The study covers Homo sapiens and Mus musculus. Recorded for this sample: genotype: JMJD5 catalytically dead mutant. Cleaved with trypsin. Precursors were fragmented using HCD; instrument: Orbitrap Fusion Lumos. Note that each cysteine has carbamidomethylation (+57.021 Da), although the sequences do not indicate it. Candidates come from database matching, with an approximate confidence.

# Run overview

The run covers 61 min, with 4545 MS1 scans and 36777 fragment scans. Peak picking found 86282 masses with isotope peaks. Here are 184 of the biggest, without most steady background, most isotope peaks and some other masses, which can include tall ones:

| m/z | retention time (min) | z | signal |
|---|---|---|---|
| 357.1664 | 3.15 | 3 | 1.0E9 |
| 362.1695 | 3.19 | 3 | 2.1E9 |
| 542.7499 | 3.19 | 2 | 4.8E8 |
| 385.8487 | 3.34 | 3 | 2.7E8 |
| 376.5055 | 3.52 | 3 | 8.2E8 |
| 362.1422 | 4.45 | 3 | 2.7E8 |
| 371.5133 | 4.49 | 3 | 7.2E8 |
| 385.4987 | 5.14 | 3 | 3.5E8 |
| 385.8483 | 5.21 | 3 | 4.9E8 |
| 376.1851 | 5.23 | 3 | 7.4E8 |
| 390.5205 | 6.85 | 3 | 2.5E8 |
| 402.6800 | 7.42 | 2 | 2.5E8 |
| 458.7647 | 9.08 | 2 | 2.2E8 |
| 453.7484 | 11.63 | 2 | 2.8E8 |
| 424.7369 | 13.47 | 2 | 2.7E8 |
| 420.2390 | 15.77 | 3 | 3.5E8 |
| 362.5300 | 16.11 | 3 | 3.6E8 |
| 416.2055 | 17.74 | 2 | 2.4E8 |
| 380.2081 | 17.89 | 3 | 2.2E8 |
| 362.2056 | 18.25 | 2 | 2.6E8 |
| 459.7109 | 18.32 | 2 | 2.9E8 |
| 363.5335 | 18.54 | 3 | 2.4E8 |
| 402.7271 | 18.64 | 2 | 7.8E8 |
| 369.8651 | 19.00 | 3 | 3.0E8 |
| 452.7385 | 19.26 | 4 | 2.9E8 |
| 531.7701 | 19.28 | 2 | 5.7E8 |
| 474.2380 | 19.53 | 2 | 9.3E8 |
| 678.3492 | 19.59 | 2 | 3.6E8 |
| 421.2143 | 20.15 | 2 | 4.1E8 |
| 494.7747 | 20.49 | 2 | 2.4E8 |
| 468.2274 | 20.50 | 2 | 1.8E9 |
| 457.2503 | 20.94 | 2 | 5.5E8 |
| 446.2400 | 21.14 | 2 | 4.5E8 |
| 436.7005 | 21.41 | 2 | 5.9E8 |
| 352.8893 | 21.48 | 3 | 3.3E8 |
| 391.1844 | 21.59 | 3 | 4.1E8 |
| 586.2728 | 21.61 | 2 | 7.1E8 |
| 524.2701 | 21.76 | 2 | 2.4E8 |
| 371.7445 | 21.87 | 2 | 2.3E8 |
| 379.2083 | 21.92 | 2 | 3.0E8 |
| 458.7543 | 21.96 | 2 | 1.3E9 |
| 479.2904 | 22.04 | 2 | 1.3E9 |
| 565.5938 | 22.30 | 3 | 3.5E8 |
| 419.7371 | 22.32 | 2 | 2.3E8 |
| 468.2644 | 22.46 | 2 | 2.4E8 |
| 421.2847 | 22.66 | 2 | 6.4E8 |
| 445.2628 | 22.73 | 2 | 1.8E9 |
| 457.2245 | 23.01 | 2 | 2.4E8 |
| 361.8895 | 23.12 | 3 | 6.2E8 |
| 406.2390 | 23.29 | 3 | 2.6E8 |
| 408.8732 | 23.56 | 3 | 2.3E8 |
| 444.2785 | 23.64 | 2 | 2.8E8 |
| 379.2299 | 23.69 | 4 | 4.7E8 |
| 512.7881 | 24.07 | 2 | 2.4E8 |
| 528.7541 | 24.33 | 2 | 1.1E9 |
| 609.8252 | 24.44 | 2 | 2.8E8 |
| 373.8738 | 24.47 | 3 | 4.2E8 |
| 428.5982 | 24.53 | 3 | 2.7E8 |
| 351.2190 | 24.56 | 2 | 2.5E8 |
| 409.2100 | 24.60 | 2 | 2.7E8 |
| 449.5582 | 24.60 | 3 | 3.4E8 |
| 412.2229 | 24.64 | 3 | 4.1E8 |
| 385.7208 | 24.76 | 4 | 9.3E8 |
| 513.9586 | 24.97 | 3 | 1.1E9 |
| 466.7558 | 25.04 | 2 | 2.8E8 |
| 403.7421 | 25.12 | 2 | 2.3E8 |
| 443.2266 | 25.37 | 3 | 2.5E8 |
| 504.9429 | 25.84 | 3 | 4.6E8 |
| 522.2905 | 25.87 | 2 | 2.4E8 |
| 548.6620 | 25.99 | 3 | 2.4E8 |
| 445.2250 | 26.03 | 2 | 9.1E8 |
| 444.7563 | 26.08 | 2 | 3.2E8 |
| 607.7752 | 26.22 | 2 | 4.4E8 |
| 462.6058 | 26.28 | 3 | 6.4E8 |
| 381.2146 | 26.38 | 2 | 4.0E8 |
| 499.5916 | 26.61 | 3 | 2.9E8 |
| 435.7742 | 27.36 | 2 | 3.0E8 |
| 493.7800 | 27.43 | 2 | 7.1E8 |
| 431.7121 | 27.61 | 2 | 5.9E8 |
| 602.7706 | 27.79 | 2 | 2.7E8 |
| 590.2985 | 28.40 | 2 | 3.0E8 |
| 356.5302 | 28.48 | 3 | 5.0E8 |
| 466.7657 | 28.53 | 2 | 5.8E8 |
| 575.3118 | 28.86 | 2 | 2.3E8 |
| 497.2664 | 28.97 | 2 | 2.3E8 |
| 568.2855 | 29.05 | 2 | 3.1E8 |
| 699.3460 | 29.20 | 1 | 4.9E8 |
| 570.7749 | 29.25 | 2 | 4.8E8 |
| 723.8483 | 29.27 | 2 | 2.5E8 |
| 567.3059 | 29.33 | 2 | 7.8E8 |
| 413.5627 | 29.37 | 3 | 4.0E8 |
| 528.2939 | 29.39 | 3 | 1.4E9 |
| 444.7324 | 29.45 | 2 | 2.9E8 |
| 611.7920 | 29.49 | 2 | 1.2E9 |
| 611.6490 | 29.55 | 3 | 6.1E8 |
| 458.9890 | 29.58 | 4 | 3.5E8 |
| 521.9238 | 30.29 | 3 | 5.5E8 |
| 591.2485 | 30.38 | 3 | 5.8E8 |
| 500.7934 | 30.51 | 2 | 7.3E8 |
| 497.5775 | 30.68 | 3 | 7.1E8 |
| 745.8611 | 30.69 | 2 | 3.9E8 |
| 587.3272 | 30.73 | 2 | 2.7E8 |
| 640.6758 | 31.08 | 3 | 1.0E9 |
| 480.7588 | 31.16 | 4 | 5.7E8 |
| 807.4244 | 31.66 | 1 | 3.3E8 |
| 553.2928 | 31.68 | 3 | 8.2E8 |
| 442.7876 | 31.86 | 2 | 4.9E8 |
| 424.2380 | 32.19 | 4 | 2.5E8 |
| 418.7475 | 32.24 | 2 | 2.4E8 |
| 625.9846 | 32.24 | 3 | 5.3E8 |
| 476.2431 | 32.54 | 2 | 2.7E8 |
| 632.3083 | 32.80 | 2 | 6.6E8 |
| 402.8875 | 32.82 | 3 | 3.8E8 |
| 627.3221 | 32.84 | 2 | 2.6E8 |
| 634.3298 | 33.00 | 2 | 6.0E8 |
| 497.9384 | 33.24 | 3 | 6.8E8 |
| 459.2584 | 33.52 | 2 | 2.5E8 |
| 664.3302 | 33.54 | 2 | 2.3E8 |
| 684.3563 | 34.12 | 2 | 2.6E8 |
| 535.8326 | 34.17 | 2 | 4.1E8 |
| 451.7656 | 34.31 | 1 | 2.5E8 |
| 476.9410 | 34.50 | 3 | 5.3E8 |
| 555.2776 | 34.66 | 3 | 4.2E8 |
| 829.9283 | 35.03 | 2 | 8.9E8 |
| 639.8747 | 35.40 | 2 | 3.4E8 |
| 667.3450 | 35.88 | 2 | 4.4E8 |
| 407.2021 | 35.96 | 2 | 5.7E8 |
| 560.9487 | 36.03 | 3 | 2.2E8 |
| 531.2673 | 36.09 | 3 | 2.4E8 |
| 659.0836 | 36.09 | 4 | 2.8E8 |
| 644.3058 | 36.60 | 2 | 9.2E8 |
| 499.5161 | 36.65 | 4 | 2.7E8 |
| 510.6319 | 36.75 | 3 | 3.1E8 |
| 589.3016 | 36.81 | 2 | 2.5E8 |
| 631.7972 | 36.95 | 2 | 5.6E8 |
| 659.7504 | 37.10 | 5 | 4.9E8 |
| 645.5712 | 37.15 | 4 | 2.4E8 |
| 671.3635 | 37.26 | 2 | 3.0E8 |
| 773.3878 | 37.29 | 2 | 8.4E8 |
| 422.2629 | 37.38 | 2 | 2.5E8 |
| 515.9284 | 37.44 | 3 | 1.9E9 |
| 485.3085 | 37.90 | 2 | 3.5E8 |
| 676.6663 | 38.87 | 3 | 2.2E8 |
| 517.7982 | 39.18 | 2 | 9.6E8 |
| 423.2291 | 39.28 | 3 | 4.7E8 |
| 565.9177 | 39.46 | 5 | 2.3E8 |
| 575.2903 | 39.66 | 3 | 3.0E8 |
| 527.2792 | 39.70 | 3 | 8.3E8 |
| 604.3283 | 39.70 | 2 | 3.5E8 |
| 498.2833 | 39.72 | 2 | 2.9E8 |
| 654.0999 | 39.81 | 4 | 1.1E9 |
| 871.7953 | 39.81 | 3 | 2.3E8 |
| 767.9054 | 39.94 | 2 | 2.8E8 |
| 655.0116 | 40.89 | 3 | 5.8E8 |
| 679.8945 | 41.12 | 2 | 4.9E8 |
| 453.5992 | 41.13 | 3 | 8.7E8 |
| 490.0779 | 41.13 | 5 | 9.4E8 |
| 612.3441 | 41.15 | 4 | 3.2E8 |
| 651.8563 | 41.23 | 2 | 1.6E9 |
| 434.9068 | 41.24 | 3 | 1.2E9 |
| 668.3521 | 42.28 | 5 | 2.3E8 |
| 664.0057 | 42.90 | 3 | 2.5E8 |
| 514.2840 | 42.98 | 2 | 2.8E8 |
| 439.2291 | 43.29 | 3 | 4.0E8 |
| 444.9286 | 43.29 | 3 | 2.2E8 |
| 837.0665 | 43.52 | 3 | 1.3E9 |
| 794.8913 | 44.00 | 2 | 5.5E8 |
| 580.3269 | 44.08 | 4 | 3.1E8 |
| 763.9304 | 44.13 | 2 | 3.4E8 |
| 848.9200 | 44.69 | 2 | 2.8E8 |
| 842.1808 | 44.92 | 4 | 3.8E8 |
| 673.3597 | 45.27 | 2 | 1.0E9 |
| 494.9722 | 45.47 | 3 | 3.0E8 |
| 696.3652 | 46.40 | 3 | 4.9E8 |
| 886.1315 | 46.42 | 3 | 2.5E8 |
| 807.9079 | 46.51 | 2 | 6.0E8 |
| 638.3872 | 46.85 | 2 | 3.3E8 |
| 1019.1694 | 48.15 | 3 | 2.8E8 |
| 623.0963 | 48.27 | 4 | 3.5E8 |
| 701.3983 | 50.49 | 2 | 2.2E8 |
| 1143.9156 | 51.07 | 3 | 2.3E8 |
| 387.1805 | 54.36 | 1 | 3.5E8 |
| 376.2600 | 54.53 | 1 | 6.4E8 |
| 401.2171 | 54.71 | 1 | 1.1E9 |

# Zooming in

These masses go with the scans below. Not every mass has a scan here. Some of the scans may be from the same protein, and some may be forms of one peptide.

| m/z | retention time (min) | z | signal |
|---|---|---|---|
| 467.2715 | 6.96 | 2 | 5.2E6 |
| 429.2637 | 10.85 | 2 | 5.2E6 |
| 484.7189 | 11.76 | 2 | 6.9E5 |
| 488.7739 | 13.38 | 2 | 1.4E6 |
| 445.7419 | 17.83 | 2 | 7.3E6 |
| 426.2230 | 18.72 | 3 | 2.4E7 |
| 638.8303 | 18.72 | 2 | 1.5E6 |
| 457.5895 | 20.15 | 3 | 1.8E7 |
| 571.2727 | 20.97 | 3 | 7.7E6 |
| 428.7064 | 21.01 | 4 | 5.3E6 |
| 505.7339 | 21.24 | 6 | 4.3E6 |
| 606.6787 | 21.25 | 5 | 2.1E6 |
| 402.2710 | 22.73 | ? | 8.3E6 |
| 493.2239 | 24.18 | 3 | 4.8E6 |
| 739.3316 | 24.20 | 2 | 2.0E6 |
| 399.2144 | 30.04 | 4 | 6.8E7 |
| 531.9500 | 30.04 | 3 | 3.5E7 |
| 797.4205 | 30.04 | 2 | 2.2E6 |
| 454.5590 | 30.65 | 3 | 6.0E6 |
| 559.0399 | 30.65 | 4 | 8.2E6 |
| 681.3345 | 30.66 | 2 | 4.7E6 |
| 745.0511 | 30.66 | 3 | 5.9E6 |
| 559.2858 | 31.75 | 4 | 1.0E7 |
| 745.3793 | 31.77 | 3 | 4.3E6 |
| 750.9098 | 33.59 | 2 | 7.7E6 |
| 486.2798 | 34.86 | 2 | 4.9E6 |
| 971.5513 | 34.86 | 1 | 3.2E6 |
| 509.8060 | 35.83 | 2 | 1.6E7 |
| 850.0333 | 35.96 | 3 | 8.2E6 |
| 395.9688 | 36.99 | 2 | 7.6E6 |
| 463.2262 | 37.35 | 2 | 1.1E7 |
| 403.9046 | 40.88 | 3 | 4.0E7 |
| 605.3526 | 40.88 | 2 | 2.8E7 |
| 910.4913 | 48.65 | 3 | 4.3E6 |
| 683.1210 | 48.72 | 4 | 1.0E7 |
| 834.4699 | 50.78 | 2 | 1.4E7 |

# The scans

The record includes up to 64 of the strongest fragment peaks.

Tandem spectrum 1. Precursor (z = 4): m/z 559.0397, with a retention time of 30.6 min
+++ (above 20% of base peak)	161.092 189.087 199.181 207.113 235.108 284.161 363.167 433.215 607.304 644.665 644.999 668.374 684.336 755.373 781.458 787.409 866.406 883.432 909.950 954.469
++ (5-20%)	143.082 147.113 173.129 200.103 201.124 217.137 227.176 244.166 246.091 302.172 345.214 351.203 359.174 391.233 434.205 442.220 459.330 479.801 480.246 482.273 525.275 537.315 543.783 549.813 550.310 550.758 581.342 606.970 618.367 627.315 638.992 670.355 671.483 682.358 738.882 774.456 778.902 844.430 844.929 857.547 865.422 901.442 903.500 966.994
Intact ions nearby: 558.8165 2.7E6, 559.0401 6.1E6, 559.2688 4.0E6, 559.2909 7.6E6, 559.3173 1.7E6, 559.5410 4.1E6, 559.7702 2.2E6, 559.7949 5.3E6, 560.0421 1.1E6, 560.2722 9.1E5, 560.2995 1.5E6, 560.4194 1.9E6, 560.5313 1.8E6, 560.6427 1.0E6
What each peak is: y1 at 147.113 | y2 at 244.166 | y3 at 345.214 | y4 at 482.273 | y5 at 581.342 | y6 at 668.374 | y7 at 781.458 | y7++ at 391.233 | y13++ at 670.355 | y14++ at 738.882 | y15++ at 787.409 | y15+++ at 525.275 | y16++ at 844.430 | y17++ at 909.950 | y17+++ at 606.970 | y18+++ at 644.665 | y19+++ at 682.358 | b2 at 189.087 | b3 at 302.172 | y15-NH3++ at 778.902 | y17-NH3++ at 901.442 | b3-H2O at 284.161 | a2 at 161.092 | IMN internal at 359.174 | y17+++ M+1 at 607.304 | y18+++ M+1 at 644.999 | y16++ M+1 at 844.929
ID: TSLIMNPHASTNGQLSVHTPK (confidence 99%)
Source protein: Forkhead box protein P1 (FOXP1, Q9H334)
Probably mixed in: YAQAGFEGFK (2+), giving b2 at 235.108 | y3 at 351.203 | b3 at 363.167 | b4 at 434.205 | y4 at 480.246 | y5 at 627.315 | y6 at 684.336 | y7 at 755.373 | y8 at 883.432 | y9 at 954.469

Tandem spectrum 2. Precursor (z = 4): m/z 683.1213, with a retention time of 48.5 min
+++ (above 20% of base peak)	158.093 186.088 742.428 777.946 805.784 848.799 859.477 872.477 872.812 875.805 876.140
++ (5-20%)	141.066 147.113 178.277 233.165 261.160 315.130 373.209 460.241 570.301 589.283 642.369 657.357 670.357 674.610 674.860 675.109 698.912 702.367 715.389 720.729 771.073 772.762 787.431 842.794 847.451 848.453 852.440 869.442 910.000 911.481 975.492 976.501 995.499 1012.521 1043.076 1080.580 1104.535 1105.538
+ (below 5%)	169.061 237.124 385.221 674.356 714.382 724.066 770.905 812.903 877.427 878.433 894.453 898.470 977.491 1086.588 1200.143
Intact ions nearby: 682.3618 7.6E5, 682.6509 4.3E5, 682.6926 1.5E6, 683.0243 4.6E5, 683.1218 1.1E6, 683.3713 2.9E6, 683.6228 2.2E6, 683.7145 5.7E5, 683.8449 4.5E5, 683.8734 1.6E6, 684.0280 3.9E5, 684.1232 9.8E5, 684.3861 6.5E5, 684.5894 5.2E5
What each peak is: y1 at 147.113 | y3 at 373.209 | y4 at 460.241 | y5 at 589.283 | y6 at 702.367 | y11++ at 642.369 | y12++ at 698.912 | y13++ at 742.428 | y14++ at 777.946 | y15++ at 859.477 | y16++ at 910.000 | y19++ at 1080.580 | y19+++ at 720.729 | y20+++ at 772.762 | y21+++ at 805.784 | y22+++ at 848.799 | y23+++ at 872.477 | b2 at 186.088 | b3 at 315.130 | b5 at 570.301 | b8 at 911.481 | b9 at 1012.521 | b2-NH3 at 169.061 | b8-NH3 at 894.453 | b9-NH3 at 995.499 | a2 at 158.093 | EVR internal at 385.221 | y23+++ M+1 at 872.812
ID: NAEVRPPFTYASLIRQAILESPEK (confidence 99%)
Source protein: Forkhead box protein P1 (FOXP1, Q9H334)

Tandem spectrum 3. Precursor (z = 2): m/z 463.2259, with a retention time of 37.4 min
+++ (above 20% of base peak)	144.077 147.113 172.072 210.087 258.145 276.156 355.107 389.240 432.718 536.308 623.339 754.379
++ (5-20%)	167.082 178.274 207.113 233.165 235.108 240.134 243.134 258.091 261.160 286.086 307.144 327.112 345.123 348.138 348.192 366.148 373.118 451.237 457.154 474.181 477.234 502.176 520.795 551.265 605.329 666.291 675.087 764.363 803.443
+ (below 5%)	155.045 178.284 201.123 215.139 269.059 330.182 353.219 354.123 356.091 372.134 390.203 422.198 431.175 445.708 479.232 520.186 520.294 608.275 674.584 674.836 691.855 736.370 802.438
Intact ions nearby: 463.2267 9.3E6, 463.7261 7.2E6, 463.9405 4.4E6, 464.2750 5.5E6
What each peak is: no assignments
ID: no reliable match

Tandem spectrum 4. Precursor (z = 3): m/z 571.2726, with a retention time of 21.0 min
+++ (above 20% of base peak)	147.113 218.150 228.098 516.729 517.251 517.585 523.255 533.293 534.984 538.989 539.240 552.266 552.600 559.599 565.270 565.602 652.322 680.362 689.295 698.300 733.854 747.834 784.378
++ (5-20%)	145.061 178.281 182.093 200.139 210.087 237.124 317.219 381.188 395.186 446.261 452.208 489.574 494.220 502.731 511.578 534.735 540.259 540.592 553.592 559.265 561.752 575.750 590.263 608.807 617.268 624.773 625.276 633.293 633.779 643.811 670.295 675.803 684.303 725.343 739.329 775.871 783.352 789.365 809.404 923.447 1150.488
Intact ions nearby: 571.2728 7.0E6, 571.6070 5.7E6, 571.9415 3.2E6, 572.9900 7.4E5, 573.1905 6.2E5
What each peak is: y1 at 147.113 | y2 at 218.150 | y3 at 317.219 | y4 at 446.261 | y5 at 533.293 | y6 at 680.362 | y7 at 809.404 | y8 at 923.447 | y10++ at 608.807 | y11++ at 652.322 | y12++ at 733.854 | y12+++ at 489.574 | y13++ at 784.378 | y13+++ at 523.255 | y14+++ at 552.266 | b2 at 145.061 | b7 at 789.365 | b7++ at 395.186 | b8++ at 452.208 | b9++ at 516.729 | b10++ at 590.263 | b11++ at 633.779 | b12++ at 698.300 | b13++ at 747.834 | b14++ at 783.352 | y2-H2O at 200.139 | y11-NH3++ at 643.811 | y12-NH3++ at 725.343 | y13-NH3++ at 775.871 | b3-H2O at 228.098 | b11-H2O++ at 624.773 | b12-H2O++ at 689.295 | p-H2O+++ at 565.270 | p-NH3+++ at 565.602 | y14+++ M+1 at 552.600
ID: GSTYSRHNEFSEVAK (confidence 99%)
Source protein: F-box only protein 5 (FBXO5, Q9UKT4)

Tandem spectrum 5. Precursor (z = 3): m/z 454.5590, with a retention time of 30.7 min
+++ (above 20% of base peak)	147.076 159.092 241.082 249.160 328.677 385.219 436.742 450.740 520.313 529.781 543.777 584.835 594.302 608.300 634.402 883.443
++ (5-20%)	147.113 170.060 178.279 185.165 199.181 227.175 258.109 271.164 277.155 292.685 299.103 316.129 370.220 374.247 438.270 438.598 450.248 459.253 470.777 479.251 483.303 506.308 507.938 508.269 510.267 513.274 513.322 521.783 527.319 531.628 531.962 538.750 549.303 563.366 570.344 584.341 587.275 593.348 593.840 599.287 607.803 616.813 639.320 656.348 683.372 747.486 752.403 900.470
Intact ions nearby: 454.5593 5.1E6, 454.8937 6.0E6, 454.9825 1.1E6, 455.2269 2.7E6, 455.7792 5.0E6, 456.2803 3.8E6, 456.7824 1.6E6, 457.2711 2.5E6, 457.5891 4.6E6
What each peak is: y1 at 147.076 | b4++ at 271.164 | b5 at 656.348 | b5++ at 328.677 | b6++ at 385.219 | b7 at 900.470 | b7++ at 450.740 | b8++ at 543.777 | b9++ at 608.300 | y2-H2O at 258.109 | b5-NH3 at 639.320 | b6-NH3 at 752.403 | b7-NH3 at 883.443 | WE internal at 316.129 | W immonium at 159.092
ID: LRRDDIMWEQ (confidence 99%)
Source protein: Centrosomal protein CEP57L1 (CEP57L1, Q8IYX8)

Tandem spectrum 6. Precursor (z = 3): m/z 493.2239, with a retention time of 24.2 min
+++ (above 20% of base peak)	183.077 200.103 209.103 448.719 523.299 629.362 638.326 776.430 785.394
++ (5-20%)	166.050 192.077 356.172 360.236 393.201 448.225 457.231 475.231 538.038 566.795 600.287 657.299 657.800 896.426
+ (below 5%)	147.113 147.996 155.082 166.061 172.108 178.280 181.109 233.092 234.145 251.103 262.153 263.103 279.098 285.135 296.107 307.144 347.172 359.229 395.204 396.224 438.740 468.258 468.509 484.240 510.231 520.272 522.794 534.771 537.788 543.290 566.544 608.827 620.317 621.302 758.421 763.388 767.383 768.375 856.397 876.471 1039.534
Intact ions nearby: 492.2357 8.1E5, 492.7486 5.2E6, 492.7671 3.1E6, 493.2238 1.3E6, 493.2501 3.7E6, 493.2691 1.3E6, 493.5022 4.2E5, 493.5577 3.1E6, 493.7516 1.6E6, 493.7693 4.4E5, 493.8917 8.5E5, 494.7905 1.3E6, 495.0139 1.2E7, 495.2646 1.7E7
What each peak is: y1 at 147.113 | y2 at 307.144 | y6 at 763.388 | y7 at 876.471 | y7++ at 438.740 | y8 at 1039.534 | y8++ at 520.272 | y9++ at 600.287 | y10++ at 657.800 | b2 at 279.098 | a2 at 251.103
ID: YDCYLQRATCK (confidence 90%)
Source protein: F-box only protein 5 (FBXO5, Q9UKT4)

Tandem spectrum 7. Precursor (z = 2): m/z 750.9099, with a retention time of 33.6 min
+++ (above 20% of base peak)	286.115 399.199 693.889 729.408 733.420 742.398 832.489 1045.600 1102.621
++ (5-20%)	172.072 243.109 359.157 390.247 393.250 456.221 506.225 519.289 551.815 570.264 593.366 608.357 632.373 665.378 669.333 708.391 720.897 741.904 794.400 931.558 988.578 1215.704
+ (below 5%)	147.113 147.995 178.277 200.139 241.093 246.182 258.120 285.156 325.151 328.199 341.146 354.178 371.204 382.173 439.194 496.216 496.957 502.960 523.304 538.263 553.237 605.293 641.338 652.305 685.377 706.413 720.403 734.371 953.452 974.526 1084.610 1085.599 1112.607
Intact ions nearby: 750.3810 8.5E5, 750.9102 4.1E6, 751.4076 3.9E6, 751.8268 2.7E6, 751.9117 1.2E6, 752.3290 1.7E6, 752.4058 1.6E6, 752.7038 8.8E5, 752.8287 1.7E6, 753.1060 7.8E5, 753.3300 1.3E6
What each peak is: y1 at 147.113 | y3 at 390.247 | y4 at 519.289 | y5 at 632.373 | y6 at 733.420 | y7 at 832.489 | y8 at 931.558 | y9 at 988.578 | y10 at 1045.600 | y10++ at 523.304 | y11 at 1102.621 | y11++ at 551.815 | y12 at 1215.704 | y12++ at 608.357 | y13++ at 665.378 | y14++ at 693.889 | b2 at 172.072 | b3 at 286.115 | b4 at 399.199 | b5 at 456.221 | b7 at 570.264 | b8 at 669.333 | y11-H2O at 1084.610 | y11-NH3 at 1085.599 | y14-NH3++ at 685.377 | b4-NH3 at 382.173 | b5-NH3 at 439.194 | b6-NH3 at 496.216 | b7-NH3 at 553.237 | b8-NH3 at 652.305 | a3 at 258.120 | a4 at 371.204 | a8 at 641.338 | p-H2O++ at 741.904 | p-NH3++ at 742.398 | GNL internal at 285.156
ID: [+43.0058]-AGNLGGGVVTIERSK (confidence 70%)
Source protein: Large ribosomal subunit protein eL22 (RPL22, P35268), if the peptide is right

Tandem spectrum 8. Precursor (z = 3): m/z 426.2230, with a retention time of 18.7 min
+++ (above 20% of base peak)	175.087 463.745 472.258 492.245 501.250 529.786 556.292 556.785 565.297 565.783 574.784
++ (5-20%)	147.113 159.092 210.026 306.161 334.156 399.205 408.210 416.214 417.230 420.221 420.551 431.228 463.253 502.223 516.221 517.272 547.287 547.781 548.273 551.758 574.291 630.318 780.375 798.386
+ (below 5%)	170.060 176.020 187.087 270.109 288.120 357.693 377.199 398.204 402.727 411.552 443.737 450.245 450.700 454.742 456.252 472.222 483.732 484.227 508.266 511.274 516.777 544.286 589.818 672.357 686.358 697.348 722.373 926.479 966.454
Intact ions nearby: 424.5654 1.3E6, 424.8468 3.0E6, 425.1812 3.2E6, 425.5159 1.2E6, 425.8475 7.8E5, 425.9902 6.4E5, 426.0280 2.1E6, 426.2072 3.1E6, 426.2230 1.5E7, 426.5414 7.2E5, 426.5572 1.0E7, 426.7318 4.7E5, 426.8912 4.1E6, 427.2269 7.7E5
What each peak is: y1 at 147.113 | y4 at 416.214 | y6 at 686.358 | y8++ at 472.258 | y9++ at 565.297 | y9+++ at 377.199 | b2 at 334.156 | b6++ at 431.228 | b8++ at 508.266 | b9++ at 565.783 | y4-H2O at 398.204 | y8-NH3 at 926.479 | y8-H2O++ at 463.253 | y8-NH3++ at 463.745 | y9-H2O++ at 556.292 | y9-NH3++ at 556.785 | a2 at 306.161 | p-H2O+++ at 420.221 | p-NH3+++ at 420.551 | PGD internal at 270.109 | W immonium at 159.092
ID: FWTRNRPGDK (confidence 99%)
Source protein: pre-mRNA 3' end processing protein WDR33 (WDR33, Q9C0J8)

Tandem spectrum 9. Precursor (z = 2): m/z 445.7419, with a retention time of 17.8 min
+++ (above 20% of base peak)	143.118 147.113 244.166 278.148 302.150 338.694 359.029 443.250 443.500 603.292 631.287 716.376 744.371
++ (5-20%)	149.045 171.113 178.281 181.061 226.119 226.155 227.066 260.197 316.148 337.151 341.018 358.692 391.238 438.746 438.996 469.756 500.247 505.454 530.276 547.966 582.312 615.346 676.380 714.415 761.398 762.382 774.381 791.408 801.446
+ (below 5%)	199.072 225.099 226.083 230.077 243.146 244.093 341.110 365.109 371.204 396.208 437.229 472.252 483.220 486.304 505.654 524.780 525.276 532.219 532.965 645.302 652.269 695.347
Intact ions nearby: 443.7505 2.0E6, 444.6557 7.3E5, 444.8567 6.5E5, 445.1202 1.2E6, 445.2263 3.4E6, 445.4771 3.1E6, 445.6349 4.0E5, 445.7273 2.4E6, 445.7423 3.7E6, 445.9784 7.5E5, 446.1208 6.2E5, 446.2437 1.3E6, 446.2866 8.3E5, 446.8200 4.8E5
What each peak is: y1 at 147.113 | y2 at 260.197 | y3 at 391.238 | y5 at 676.380 | y5++ at 338.694 | y6 at 791.408 | y6++ at 396.208 | b3 at 371.204 | b4 at 500.247 | b5 at 631.287 | b5++ at 316.148 | b6 at 744.371 | y6-NH3 at 774.381 | b4-NH3 at 483.220 | a4 at 472.252 | a5 at 603.292 | a6 at 716.376 | p-NH3++ at 437.229 | REML internal at 530.276 | DREM internal at 532.219
ID: VDREMLK (confidence 99%)
Source protein: F-box only protein 5 (FBXO5, Q9UKT4)
Probably mixed in: GIQDNSPQHSVENKPK (4+), giving b2 at 171.113 | y2 at 244.166 | y4 at 486.304 | y5 at 615.346 | y6 at 714.415 | y7 at 801.446

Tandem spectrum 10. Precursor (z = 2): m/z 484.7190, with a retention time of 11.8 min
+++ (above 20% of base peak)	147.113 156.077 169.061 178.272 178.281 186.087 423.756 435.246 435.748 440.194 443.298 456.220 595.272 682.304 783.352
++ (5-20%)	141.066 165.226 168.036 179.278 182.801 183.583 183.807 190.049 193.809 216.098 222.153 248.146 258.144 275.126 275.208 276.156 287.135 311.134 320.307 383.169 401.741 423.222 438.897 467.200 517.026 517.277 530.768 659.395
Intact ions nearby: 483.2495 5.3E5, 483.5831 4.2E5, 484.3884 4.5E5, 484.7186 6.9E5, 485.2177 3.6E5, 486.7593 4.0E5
What each peak is: y1 at 147.113 | y2 at 276.156 | y3 at 423.222 | y5 at 595.272 | y6 at 682.304 | y7 at 783.352 | b2 at 186.087 | b3 at 287.135 | y2-H2O at 258.144 | y8-H2O++ at 440.194 | b2-NH3 at 169.061 | NT internal at 216.098
ID: ANTSGDFEK (confidence 99%)
Source protein: E3 SUMO-protein ligase RanBP2 (RANBP2, P49792) (or a close relative)

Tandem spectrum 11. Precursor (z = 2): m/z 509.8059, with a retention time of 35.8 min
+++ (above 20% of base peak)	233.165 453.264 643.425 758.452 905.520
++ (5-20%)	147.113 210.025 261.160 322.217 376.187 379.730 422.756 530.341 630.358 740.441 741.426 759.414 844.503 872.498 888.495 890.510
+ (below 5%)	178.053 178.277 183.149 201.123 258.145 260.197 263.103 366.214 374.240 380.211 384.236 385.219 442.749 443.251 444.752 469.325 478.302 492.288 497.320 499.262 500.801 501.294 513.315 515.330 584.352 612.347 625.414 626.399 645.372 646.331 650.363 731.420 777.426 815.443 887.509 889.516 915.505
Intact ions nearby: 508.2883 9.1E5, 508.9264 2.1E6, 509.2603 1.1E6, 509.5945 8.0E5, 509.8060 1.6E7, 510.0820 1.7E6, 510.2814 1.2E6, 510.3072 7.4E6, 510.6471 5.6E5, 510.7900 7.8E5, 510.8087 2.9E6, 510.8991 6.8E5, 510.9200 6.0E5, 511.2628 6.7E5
What each peak is: y1 at 147.113 | y2 at 260.197 | y3 at 374.240 | y4 at 530.341 | y5 at 643.425 | y5++ at 322.217 | y6 at 758.452 | y6++ at 379.730 | y7 at 905.520 | y7++ at 453.264 | b2 at 261.160 | b3 at 376.187 | b5 at 645.372 | b6 at 759.414 | b6++ at 380.211 | b7 at 872.498 | y4-NH3 at 513.315 | y5-NH3 at 626.399 | y6-H2O at 740.441 | y6-NH3 at 741.426 | y7-H2O at 887.509 | y7-NH3 at 888.495 | y7-NH3++ at 444.752 | a2 at 233.165 | a6 at 731.420 | a7 at 844.503 | p-H2O++ at 500.801 | p-NH3++ at 501.294 | FD internal at 263.103 | IRN internal at 384.236 | DIR internal at 385.219 | IRNL internal at 497.320 | DIRN internal at 499.262
ID: LFDIRNLK (confidence 99%)
Source protein: pre-mRNA 3' end processing protein WDR33 (WDR33, Q9C0J8)

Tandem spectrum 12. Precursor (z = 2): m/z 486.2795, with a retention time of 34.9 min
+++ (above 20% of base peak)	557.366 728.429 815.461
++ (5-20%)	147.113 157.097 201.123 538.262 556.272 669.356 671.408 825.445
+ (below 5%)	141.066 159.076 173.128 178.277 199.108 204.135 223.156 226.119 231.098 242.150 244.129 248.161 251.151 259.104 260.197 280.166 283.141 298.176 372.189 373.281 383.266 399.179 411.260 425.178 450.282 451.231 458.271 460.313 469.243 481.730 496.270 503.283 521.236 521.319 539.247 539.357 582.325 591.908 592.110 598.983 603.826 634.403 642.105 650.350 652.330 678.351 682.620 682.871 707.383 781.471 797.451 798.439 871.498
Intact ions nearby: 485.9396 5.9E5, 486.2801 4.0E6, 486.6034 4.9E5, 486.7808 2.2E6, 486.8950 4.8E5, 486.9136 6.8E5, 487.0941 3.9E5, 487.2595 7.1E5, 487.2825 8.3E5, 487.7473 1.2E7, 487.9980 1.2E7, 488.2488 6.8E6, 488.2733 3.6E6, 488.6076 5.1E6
What each peak is: y1 at 147.113 | y2 at 260.197 | y3 at 373.281 | y4 at 460.313 | y5 at 557.366 | y6 at 671.408 | y7 at 728.429 | y8 at 815.461 | b1 at 157.097 | b2 at 244.129 | b8 at 825.445 | y5-H2O at 539.357 | y8-H2O at 797.451 | y8-NH3 at 798.439 | b2-H2O at 226.119 | b3-H2O at 283.141 | SL-CO internal at 173.128 | SL internal at 201.123 | SGN internal at 259.104 | PSL-H2O internal at 280.166 | PSL internal at 298.176 | PSLI internal at 411.260
ID: [+43.0058]-ISGNPSLIK (confidence 85%)
Source protein: Forkhead box protein P1 (FOXP1, Q9H334)

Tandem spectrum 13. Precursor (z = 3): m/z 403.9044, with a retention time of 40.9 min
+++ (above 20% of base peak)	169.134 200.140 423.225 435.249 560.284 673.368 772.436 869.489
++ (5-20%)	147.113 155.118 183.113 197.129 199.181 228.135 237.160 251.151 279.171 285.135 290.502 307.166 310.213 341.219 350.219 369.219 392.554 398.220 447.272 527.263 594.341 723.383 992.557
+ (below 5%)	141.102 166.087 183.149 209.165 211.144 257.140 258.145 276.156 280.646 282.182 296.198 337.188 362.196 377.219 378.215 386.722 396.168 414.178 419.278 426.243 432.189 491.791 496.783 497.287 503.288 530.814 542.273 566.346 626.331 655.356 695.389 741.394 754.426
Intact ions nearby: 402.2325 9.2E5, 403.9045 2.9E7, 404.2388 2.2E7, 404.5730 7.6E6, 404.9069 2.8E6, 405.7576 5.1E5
What each peak is: y1 at 147.113 | y2 at 276.156 | y3 at 423.225 | y4 at 560.284 | y4++ at 280.646 | y5 at 673.368 | y5++ at 337.188 | y6 at 772.436 | y6++ at 386.722 | y7 at 869.489 | y7++ at 435.249 | y7+++ at 290.502 | y8++ at 491.791 | b2 at 228.135 | b3 at 341.219 | y2-H2O at 258.145 | y4-H2O at 542.273 | y5-H2O at 655.356 | y6-H2O at 754.426 | y7-H2O++ at 426.243 | a2 at 200.140 | PV-CO internal at 169.134 | LP-CO internal at 183.149 | PV internal at 197.129 | LP internal at 211.144 | LH internal at 251.151 | HF-CO internal at 257.140 | HF internal at 285.135 | LPV internal at 310.213 | VLH internal at 350.219 | HFE-H2O internal at 396.168 | LHF internal at 398.220 | HFE internal at 414.178 | PVLH internal at 447.272 | VLHF internal at 497.287 | LHFE internal at 527.263 | PVLHF internal at 594.341 | PVLHFE internal at 723.383
ID: NLLPVLHFEK (confidence 99%)
Source protein: F-box only protein 5 (FBXO5, Q9UKT4)

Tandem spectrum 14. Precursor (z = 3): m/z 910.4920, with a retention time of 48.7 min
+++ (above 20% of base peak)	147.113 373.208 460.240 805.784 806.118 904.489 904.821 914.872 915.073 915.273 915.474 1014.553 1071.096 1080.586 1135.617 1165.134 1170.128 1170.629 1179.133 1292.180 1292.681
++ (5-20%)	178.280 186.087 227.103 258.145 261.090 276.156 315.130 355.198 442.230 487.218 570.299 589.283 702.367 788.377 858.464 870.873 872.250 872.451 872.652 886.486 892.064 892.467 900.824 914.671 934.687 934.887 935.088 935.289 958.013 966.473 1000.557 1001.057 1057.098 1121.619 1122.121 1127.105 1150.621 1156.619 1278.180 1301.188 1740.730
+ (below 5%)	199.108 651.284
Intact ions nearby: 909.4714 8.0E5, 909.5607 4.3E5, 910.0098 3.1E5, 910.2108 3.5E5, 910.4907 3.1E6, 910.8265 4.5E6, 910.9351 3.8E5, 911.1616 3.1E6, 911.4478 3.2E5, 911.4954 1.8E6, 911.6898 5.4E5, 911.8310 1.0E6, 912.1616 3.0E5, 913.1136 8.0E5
The same neutral mass as scan 2, in a different charge state and at about the same time. The peaks in common include that scan's b5, y1, y3, y4, y5, y6, y19++ and y21+++.
What each peak is: y1 at 147.113 | y2 at 276.156 | y3 at 373.208 | y4 at 460.240 | y5 at 589.283 | y6 at 702.367 | y8 at 886.486 | y9 at 1014.553 | y19++ at 1080.586 | y21+++ at 805.784 | b2 at 186.087 | b3 at 315.130 | b5 at 570.299 | b15++ at 858.464 | b17++ at 958.013 | b19++ at 1071.096 | b20++ at 1135.617 | b21++ at 1179.133 | b23++ at 1292.180 | y2-H2O at 258.145 | y3-H2O at 355.198 | y4-H2O at 442.230 | b20-NH3++ at 1127.105 | b21-H2O++ at 1170.128 | p-H2O+++ at 904.489 | p-NH3+++ at 904.821 | PE-CO internal at 199.108 | PE internal at 227.103 | y21+++ M+1 at 806.118 | b21-H2O++ M+1 at 1170.629 | b23++ M+1 at 1292.681
ID: NAEVRPPFTYASLIRQAILESPEK (confidence 99%)
Source protein: Forkhead box protein P1 (FOXP1, Q9H334)

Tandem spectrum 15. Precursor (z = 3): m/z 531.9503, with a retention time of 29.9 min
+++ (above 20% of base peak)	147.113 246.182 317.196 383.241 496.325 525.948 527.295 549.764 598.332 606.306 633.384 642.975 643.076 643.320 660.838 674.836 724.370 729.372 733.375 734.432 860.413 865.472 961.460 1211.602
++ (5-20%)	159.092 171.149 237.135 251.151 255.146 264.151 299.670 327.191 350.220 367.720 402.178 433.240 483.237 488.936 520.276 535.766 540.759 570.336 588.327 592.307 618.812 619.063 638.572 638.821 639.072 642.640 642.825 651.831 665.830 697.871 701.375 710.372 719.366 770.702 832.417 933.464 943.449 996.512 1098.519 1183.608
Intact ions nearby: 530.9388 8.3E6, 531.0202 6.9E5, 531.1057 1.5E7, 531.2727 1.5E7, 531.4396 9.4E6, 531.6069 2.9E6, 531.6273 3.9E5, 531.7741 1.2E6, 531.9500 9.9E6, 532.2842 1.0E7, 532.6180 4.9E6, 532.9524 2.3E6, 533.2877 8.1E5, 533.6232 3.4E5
What each peak is: y1 at 147.113 | y2 at 246.182 | y3 at 383.241 | y4 at 496.325 | y5 at 633.384 | y5++ at 317.196 | y6 at 734.432 | y6++ at 367.720 | y7 at 865.472 | y7++ at 433.240 | y8 at 996.512 | y12+++ at 488.936 | b4 at 527.295 | b4++ at 264.151 | b5 at 598.332 | b5++ at 299.670 | b6 at 729.372 | b7 at 860.413 | b8 at 961.460 | b9 at 1098.519 | b9++ at 549.764 | b10 at 1211.602 | b10++ at 606.306 | b11++ at 674.836 | b12++ at 724.370 | b4-H2O++ at 255.146 | b8-H2O at 943.449 | b9-H2O++ at 540.759 | b11-H2O++ at 665.830 | a5 at 570.336 | a6 at 701.375 | a7 at 832.417 | a8 at 933.464 | a10 at 1183.608 | p-H2O+++ at 525.948 | HV internal at 237.135 | HL internal at 251.151 | LHV internal at 350.220 | MTHL internal at 483.237
ID: ERLQAMMTHLHVK (confidence 98%)
Source protein: Forkhead box protein P1 (FOXP1, Q9H334)

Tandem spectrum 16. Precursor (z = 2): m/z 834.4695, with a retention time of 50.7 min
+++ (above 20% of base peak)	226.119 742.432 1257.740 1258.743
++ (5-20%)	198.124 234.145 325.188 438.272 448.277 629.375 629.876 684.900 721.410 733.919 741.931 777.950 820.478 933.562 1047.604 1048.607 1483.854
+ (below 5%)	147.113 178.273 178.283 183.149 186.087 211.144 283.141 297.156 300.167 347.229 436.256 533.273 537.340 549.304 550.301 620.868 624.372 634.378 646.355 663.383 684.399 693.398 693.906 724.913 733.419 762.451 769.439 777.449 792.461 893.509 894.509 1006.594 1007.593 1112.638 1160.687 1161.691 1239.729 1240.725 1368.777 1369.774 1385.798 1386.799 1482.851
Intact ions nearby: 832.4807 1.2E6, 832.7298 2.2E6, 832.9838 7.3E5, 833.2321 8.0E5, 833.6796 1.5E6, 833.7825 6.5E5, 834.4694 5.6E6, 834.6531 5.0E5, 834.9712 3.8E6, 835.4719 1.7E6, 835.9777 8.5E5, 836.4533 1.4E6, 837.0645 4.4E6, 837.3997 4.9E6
What each peak is: y1 at 147.113 | y2 at 234.145 | y3 at 347.229 | y4 at 448.277 | y6 at 634.378 | y7 at 721.410 | y8 at 820.478 | y9 at 933.562 | y10 at 1047.604 | y11 at 1160.687 | y12 at 1257.740 | y12++ at 629.375 | y13 at 1385.798 | y13++ at 693.398 | y14 at 1482.851 | y14++ at 741.931 | y15++ at 777.449 | b2 at 186.087 | b3 at 283.141 | y12-H2O at 1239.729 | y12-NH3 at 1240.725 | y12-NH3++ at 620.868 | y13-NH3 at 1368.777 | y13-H2O++ at 684.399 | y14-NH3++ at 733.419 | APQ internal at 297.156 | PLN internal at 325.188 | PQPL internal at 436.256 | PLNL internal at 438.272 | PLNLV internal at 537.340 | PQPLN internal at 550.301 | PLNLVS internal at 624.372 | PQPLNL internal at 663.383 | y10 M+1 at 1048.607 | y13-NH3 M+1 at 1369.774
ID: [+43.0058]-AAPQPLNLVSSVTLSK (confidence 85%)
Source protein: Forkhead box protein P1 (FOXP1, Q9H334)

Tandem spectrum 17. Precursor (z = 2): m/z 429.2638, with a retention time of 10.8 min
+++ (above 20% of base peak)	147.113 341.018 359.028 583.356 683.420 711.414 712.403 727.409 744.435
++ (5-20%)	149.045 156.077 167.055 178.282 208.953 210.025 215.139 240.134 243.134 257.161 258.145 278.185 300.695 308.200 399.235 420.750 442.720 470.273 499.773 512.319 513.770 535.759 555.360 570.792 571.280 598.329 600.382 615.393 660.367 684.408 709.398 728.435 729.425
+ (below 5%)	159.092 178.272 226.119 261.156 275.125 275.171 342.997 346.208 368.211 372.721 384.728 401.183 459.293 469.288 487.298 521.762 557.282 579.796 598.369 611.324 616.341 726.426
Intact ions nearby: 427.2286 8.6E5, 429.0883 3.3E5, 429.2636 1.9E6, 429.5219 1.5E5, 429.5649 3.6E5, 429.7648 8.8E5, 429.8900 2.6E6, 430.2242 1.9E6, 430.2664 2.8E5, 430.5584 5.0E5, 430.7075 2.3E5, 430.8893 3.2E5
What each peak is: y1 at 147.113 | y2 at 275.171 | y3 at 346.208 | y4 at 459.293 | y5 at 615.393 | y5++ at 308.200 | y6 at 744.435 | y6++ at 372.721 | b2 at 243.134 | b3 at 399.235 | b4 at 512.319 | b5 at 583.356 | b6 at 711.414 | y2-H2O at 257.161 | y2-NH3 at 258.145 | y5-NH3 at 598.369 | y6-H2O at 726.426 | y6-NH3 at 727.409 | a2 at 215.139 | a5 at 555.360 | a6 at 683.420 | p-NH3++ at 420.750 | RLAQ internal at 469.288 | ERLA internal at 470.273
ID: IERLAQK (confidence 99%)
Source protein: pre-mRNA 3' end processing protein WDR33 (WDR33, Q9C0J8)

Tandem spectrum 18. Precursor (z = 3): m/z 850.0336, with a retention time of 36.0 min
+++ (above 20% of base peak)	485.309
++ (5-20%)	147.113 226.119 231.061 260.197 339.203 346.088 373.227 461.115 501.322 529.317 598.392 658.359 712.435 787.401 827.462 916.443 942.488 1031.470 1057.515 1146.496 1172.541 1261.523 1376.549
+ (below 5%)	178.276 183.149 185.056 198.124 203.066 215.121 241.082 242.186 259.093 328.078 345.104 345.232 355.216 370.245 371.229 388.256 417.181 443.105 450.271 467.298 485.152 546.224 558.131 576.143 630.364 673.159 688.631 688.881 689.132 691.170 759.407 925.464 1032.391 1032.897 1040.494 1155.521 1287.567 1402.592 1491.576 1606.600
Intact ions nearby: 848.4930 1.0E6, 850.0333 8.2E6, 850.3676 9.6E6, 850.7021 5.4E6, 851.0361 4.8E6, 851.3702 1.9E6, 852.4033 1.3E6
What each peak is: y1 at 147.113 | y2 at 260.197 | y3 at 388.256 | y4 at 485.309 | y5 at 598.392 | y6 at 712.435 | y7 at 827.462 | y8 at 942.488 | y9 at 1057.515 | y10 at 1172.541 | y11 at 1287.567 | y12 at 1402.592 | b2 at 242.186 | b3 at 373.227 | b5 at 529.317 | b6 at 658.359 | b7 at 787.401 | b8 at 916.443 | b9 at 1031.470 | b10 at 1146.496 | b11 at 1261.523 | b12 at 1376.549 | b13 at 1491.576 | b14 at 1606.600 | b18++ at 1032.391 | y3-H2O at 370.245 | y3-NH3 at 371.229 | y4-H2O at 467.298 | y8-NH3 at 925.464 | y9-NH3 at 1040.494 | y10-NH3 at 1155.521 | b3-H2O at 355.216 | a3 at 345.232 | a5 at 501.322 | a6 at 630.364 | a7 at 759.407 | PQ-CO internal at 198.124 | DD-CO internal at 203.066 | PQ internal at 226.119 | DD internal at 231.061 | EE-H2O internal at 241.082 | EE internal at 259.093 | LPQ internal at 339.203 | DDN internal at 345.104 | DDD internal at 346.088 | MGVE internal at 417.181 | DDDD internal at 461.115 | b18++ M+1 at 1032.897
ID: KIMGVEEEDDDDDDDDNLPQLK (confidence 99%)
Source protein: Ankyrin repeat domain-containing protein 40 (ANKRD40, Q6AI12)

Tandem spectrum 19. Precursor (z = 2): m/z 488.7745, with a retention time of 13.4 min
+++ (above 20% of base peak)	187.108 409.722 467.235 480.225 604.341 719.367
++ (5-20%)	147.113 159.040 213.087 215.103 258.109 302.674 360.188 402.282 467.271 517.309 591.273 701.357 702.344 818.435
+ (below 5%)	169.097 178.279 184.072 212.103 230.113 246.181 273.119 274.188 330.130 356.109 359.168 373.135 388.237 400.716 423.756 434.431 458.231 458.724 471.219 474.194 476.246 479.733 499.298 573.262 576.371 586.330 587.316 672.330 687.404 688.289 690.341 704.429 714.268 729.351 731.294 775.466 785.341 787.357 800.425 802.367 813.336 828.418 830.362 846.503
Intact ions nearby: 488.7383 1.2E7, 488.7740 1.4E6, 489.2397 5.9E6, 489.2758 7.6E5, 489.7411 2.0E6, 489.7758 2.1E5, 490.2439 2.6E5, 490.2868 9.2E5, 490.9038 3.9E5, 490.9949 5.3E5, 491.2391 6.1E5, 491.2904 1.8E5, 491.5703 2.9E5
What each peak is: y1 at 147.113 | y5 at 576.371 | y6 at 704.429 | y7 at 775.466 | y7++ at 388.237 | y8 at 846.503 | y8++ at 423.756 | b3 at 273.119 | b7 at 702.344 | y6-NH3 at 687.404 | b2-H2O at 184.072
ID: [+43.0058]-SAAQTSLKK (confidence 40%)
Source protein: F-box only protein 5 (FBXO5, Q9UKT4), if the peptide is right

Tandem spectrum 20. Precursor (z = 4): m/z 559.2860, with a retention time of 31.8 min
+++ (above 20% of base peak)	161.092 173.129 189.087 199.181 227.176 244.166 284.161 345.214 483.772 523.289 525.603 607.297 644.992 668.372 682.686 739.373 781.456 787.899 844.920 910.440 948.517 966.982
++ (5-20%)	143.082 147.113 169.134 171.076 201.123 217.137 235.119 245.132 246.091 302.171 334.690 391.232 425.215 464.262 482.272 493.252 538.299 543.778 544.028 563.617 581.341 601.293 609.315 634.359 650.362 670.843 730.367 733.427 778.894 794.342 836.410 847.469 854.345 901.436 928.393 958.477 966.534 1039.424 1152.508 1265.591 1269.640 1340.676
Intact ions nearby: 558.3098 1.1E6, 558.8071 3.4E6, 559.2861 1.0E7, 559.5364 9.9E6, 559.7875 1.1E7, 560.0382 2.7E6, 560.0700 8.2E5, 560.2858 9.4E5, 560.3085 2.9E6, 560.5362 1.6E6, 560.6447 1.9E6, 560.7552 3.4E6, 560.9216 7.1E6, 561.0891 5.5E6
Relative to scan 1, the neutral mass is about 0.99 Da heavier. Shared peaks include that scan's y1, y2, y3, y4, y5, y6, y7 and y7++. Moved by the same mass, divided by the ion's charge: that scan's y13++ to 670.843, y14++ to 739.373, y15++ to 787.899, y15+++ to 525.603, y16++ to 844.920.
What each peak is: y1 at 147.113 | y2 at 244.166 | y3 at 345.214 | y4 at 482.272 | y5 at 581.341 | y6 at 668.372 | y6++ at 334.690 | y7 at 781.456 | y7++ at 391.232 | y9 at 966.534 | y9++ at 483.772 | y12 at 1269.640 | y13 at 1340.676 | y13++ at 670.843 | y14++ at 739.373 | y14+++ at 493.252 | y15++ at 787.899 | y15+++ at 525.603 | y16++ at 844.920 | y16+++ at 563.617 | y17++ at 910.440 | y17+++ at 607.297 | y18++ at 966.982 | y18+++ at 644.992 | y19+++ at 682.686 | b2 at 189.087 | b3 at 302.171 | y4-H2O at 464.262 | y6-H2O at 650.362 | y14-H2O++ at 730.367 | y15-H2O++ at 778.894 | y16-NH3++ at 836.410 | y17-H2O++ at 901.436 | y18-NH3++ at 958.477 | b2-H2O at 171.076 | b3-H2O at 284.161 | a2 at 161.092 | SL-CO internal at 173.129 | LI-CO internal at 199.181 | SL internal at 201.123 | IM-CO internal at 217.137 | LI internal at 227.176 | PH internal at 235.119 | IM internal at 245.132 | MN internal at 246.091 | SVHT internal at 425.215
ID: TSLIMNPHASTN[+0.9840]GQLSVHTPK (confidence 95%)
Source protein: Forkhead box protein P1 (FOXP1, Q9H334)

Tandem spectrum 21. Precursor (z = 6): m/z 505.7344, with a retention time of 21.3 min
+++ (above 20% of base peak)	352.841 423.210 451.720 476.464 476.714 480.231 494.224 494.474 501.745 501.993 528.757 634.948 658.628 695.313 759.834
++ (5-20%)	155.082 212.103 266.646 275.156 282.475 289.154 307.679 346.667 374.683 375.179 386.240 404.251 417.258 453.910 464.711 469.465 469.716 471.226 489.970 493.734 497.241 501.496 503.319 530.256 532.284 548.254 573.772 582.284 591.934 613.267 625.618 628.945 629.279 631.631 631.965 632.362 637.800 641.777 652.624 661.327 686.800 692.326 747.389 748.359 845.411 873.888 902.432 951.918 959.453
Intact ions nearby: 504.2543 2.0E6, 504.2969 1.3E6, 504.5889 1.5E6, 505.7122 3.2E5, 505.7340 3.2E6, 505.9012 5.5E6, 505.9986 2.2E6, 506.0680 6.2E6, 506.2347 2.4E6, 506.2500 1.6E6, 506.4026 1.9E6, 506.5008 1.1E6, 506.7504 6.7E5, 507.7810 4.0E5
What each peak is: y4 at 417.258 | y5 at 532.284 | y5++ at 266.646 | y6 at 661.327 | y7 at 748.359 | y7++ at 374.683 | y8 at 845.411 | y8++ at 423.210 | y8+++ at 282.475 | y9 at 902.432 | y9++ at 451.720 | y10 at 959.453 | y10++ at 480.231 | y11++ at 528.757 | y11+++ at 352.841 | b4++ at 289.154 | b5 at 692.326 | b5++ at 346.667 | b6++ at 375.179 | b14+++ at 548.254 | b15+++ at 591.934 | b16++ at 951.918 | b16+++ at 634.948 | b17+++ at 658.628 | y10-H2O++ at 471.226 | b9-H2O++ at 493.734 | b9-NH3++ at 494.224 | GP internal at 155.082 | GPG internal at 212.103
ID: RPWHDGPGTSEHREMEAPGGPSEDRGGK (confidence 99%)
Source protein: pre-mRNA 3' end processing protein WDR33 (WDR33, Q9C0J8)

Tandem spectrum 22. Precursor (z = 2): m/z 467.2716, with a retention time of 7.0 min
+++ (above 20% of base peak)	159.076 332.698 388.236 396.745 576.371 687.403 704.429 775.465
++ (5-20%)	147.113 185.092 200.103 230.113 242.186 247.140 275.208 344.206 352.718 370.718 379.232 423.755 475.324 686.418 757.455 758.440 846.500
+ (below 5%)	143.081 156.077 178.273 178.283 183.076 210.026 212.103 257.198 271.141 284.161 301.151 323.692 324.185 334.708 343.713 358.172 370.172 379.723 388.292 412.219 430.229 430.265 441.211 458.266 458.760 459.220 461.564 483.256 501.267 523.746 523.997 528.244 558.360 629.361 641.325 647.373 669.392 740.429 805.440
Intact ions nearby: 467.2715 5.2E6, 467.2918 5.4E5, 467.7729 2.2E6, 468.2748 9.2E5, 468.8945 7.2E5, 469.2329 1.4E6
What each peak is: y1 at 147.113 | y2 at 275.208 | y3 at 388.292 | y4 at 475.324 | y5 at 576.371 | y6 at 704.429 | y6++ at 352.718 | y7 at 775.465 | y7++ at 388.236 | y8 at 846.500 | y8++ at 423.755 | b2 at 159.076 | b3 at 230.113 | b4 at 358.172 | b5 at 459.220 | y2-H2O at 257.198 | y5-H2O at 558.360 | y6-H2O at 686.418 | y6-NH3 at 687.403 | y6-H2O++ at 343.713 | y6-NH3++ at 344.206 | y7-H2O at 757.455 | y7-NH3 at 758.440 | y7-H2O++ at 379.232 | y7-NH3++ at 379.723 | b3-H2O at 212.103 | b5-H2O at 441.211 | b6-H2O at 528.244 | b7-H2O at 641.325 | p-H2O++ at 458.266 | p-NH3++ at 458.760 | AA internal at 143.081 | AQ internal at 200.103 | LK internal at 242.186 | AAQ internal at 271.141 | AQT internal at 301.151 | QTSL internal at 430.229 | TSLK internal at 430.265
ID: SAAQTSLKK (confidence 99%)
Source protein: F-box only protein 5 (FBXO5, Q9UKT4)

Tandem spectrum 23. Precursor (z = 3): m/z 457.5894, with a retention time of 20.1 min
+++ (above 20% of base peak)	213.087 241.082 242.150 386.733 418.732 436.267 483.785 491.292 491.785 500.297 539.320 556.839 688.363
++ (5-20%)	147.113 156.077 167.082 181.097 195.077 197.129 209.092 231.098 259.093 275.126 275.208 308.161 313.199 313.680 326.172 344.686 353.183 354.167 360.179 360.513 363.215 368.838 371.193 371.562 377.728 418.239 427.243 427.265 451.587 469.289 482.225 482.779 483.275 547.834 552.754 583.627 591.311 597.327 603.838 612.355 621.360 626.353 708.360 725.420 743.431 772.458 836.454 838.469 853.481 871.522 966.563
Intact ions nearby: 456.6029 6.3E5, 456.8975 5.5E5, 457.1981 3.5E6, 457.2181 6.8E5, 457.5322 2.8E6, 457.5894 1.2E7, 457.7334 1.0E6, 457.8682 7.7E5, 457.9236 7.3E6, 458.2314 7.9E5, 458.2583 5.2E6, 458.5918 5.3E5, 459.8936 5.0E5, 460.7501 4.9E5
What each peak is: y1 at 147.113 | y2 at 275.208 | y4 at 469.289 | y5++ at 313.199 | y6 at 772.458 | y6++ at 386.733 | y7 at 871.522 | y7++ at 436.267 | y8++ at 500.297 | y9++ at 556.839 | y9+++ at 371.562 | y10++ at 621.360 | b2 at 259.093 | y8-NH3++ at 491.785 | y10-H2O++ at 612.355 | b2-H2O at 241.082 | b3-H2O at 354.167 | b4-H2O at 482.225 | a2 at 231.098 | p-H2O+++ at 451.587 | LQ internal at 242.150 | ELQ-H2O internal at 353.183 | ELQ internal at 371.193
ID: EELQVFRGHKK (confidence 99%)
Source protein: pre-mRNA 3' end processing protein WDR33 (WDR33, Q9C0J8)

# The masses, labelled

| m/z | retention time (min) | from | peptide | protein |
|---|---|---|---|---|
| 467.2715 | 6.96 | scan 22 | SAAQTSLKK | FBXO5 |
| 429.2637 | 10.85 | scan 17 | IERLAQK | WDR33 |
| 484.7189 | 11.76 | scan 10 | ANTSGDFEK | RANBP2 (or a close relative) |
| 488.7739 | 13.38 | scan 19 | [+43.0058]-SAAQTSLKK (only a guess) | FBXO5, if the peptide is right |
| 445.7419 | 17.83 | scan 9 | VDREMLK | FBXO5 |
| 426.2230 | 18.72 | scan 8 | FWTRNRPGDK | WDR33 |
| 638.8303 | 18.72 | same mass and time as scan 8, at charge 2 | FWTRNRPGDK | WDR33 |
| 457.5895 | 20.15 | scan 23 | EELQVFRGHKK | WDR33 |
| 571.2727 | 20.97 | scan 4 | GSTYSRHNEFSEVAK | FBXO5 |
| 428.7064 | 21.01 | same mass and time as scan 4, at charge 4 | GSTYSRHNEFSEVAK | FBXO5 |
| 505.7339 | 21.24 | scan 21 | RPWHDGPGTSEHREMEAPGGPSEDRGGK | WDR33 |
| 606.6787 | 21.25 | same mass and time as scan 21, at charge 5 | RPWHDGPGTSEHREMEAPGGPSEDRGGK | WDR33 |
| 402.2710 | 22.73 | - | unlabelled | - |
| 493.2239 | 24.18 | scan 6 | YDCYLQRATCK | FBXO5 |
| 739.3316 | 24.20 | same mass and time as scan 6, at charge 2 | YDCYLQRATCK | FBXO5 |
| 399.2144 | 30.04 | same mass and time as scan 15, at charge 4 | ERLQAMMTHLHVK | FOXP1 |
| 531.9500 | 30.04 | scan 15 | ERLQAMMTHLHVK | FOXP1 |
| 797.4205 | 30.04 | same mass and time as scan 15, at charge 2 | ERLQAMMTHLHVK | FOXP1 |
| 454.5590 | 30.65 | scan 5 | LRRDDIMWEQ | CEP57L1 |
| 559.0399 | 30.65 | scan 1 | TSLIMNPHASTNGQLSVHTPK | FOXP1 |
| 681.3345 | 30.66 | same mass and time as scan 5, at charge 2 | LRRDDIMWEQ | CEP57L1 |
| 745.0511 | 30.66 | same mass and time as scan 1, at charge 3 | TSLIMNPHASTNGQLSVHTPK | FOXP1 |
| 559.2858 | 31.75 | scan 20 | TSLIMNPHASTN[+0.9840]GQLSVHTPK | FOXP1 |
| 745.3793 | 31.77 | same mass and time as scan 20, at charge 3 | TSLIMNPHASTN[+0.9840]GQLSVHTPK | FOXP1 |
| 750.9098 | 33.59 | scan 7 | [+43.0058]-AGNLGGGVVTIERSK (uncertain) | RPL22, if the peptide is right |
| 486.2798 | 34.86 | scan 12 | [+43.0058]-ISGNPSLIK | FOXP1 |
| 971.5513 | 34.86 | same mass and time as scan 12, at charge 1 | [+43.0058]-ISGNPSLIK | FOXP1 |
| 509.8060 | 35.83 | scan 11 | LFDIRNLK | WDR33 |
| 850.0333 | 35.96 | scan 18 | KIMGVEEEDDDDDDDDNLPQLK | ANKRD40 |
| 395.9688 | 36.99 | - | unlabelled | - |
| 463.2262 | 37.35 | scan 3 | unlabelled | - |
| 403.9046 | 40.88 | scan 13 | NLLPVLHFEK | FBXO5 |
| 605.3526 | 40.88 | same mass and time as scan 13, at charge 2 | NLLPVLHFEK | FBXO5 |
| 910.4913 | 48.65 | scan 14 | NAEVRPPFTYASLIRQAILESPEK | FOXP1 |
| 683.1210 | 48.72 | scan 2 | NAEVRPPFTYASLIRQAILESPEK | FOXP1 |
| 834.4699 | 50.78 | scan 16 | [+43.0058]-AAPQPLNLVSSVTLSK | FOXP1 |

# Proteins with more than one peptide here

- Scans 1, 2, 12, 14, 15, 16 and 20: 5 peptides of Forkhead box protein P1 (FOXP1, Q9H334). These scans cover residues 267-287, 360-372, 378-393, 461-484 and 549-557 of its 677 residues.
- Scans 4, 6, 9, 13 and 22: 5 peptides of F-box only protein 5 (FBXO5, Q9UKT4). These scans cover residues 190-199, 215-221, 331-339, 353-367 and 387-397 of its 447 residues. Scan 19 may belong here too.
- Scans 8, 11, 17, 21 and 23: 5 peptides of pre-mRNA 3' end processing protein WDR33 (WDR33, Q9C0J8). These scans cover residues 314-332, 401-410, 561-567 and 1233-1260 of its 1336 residues.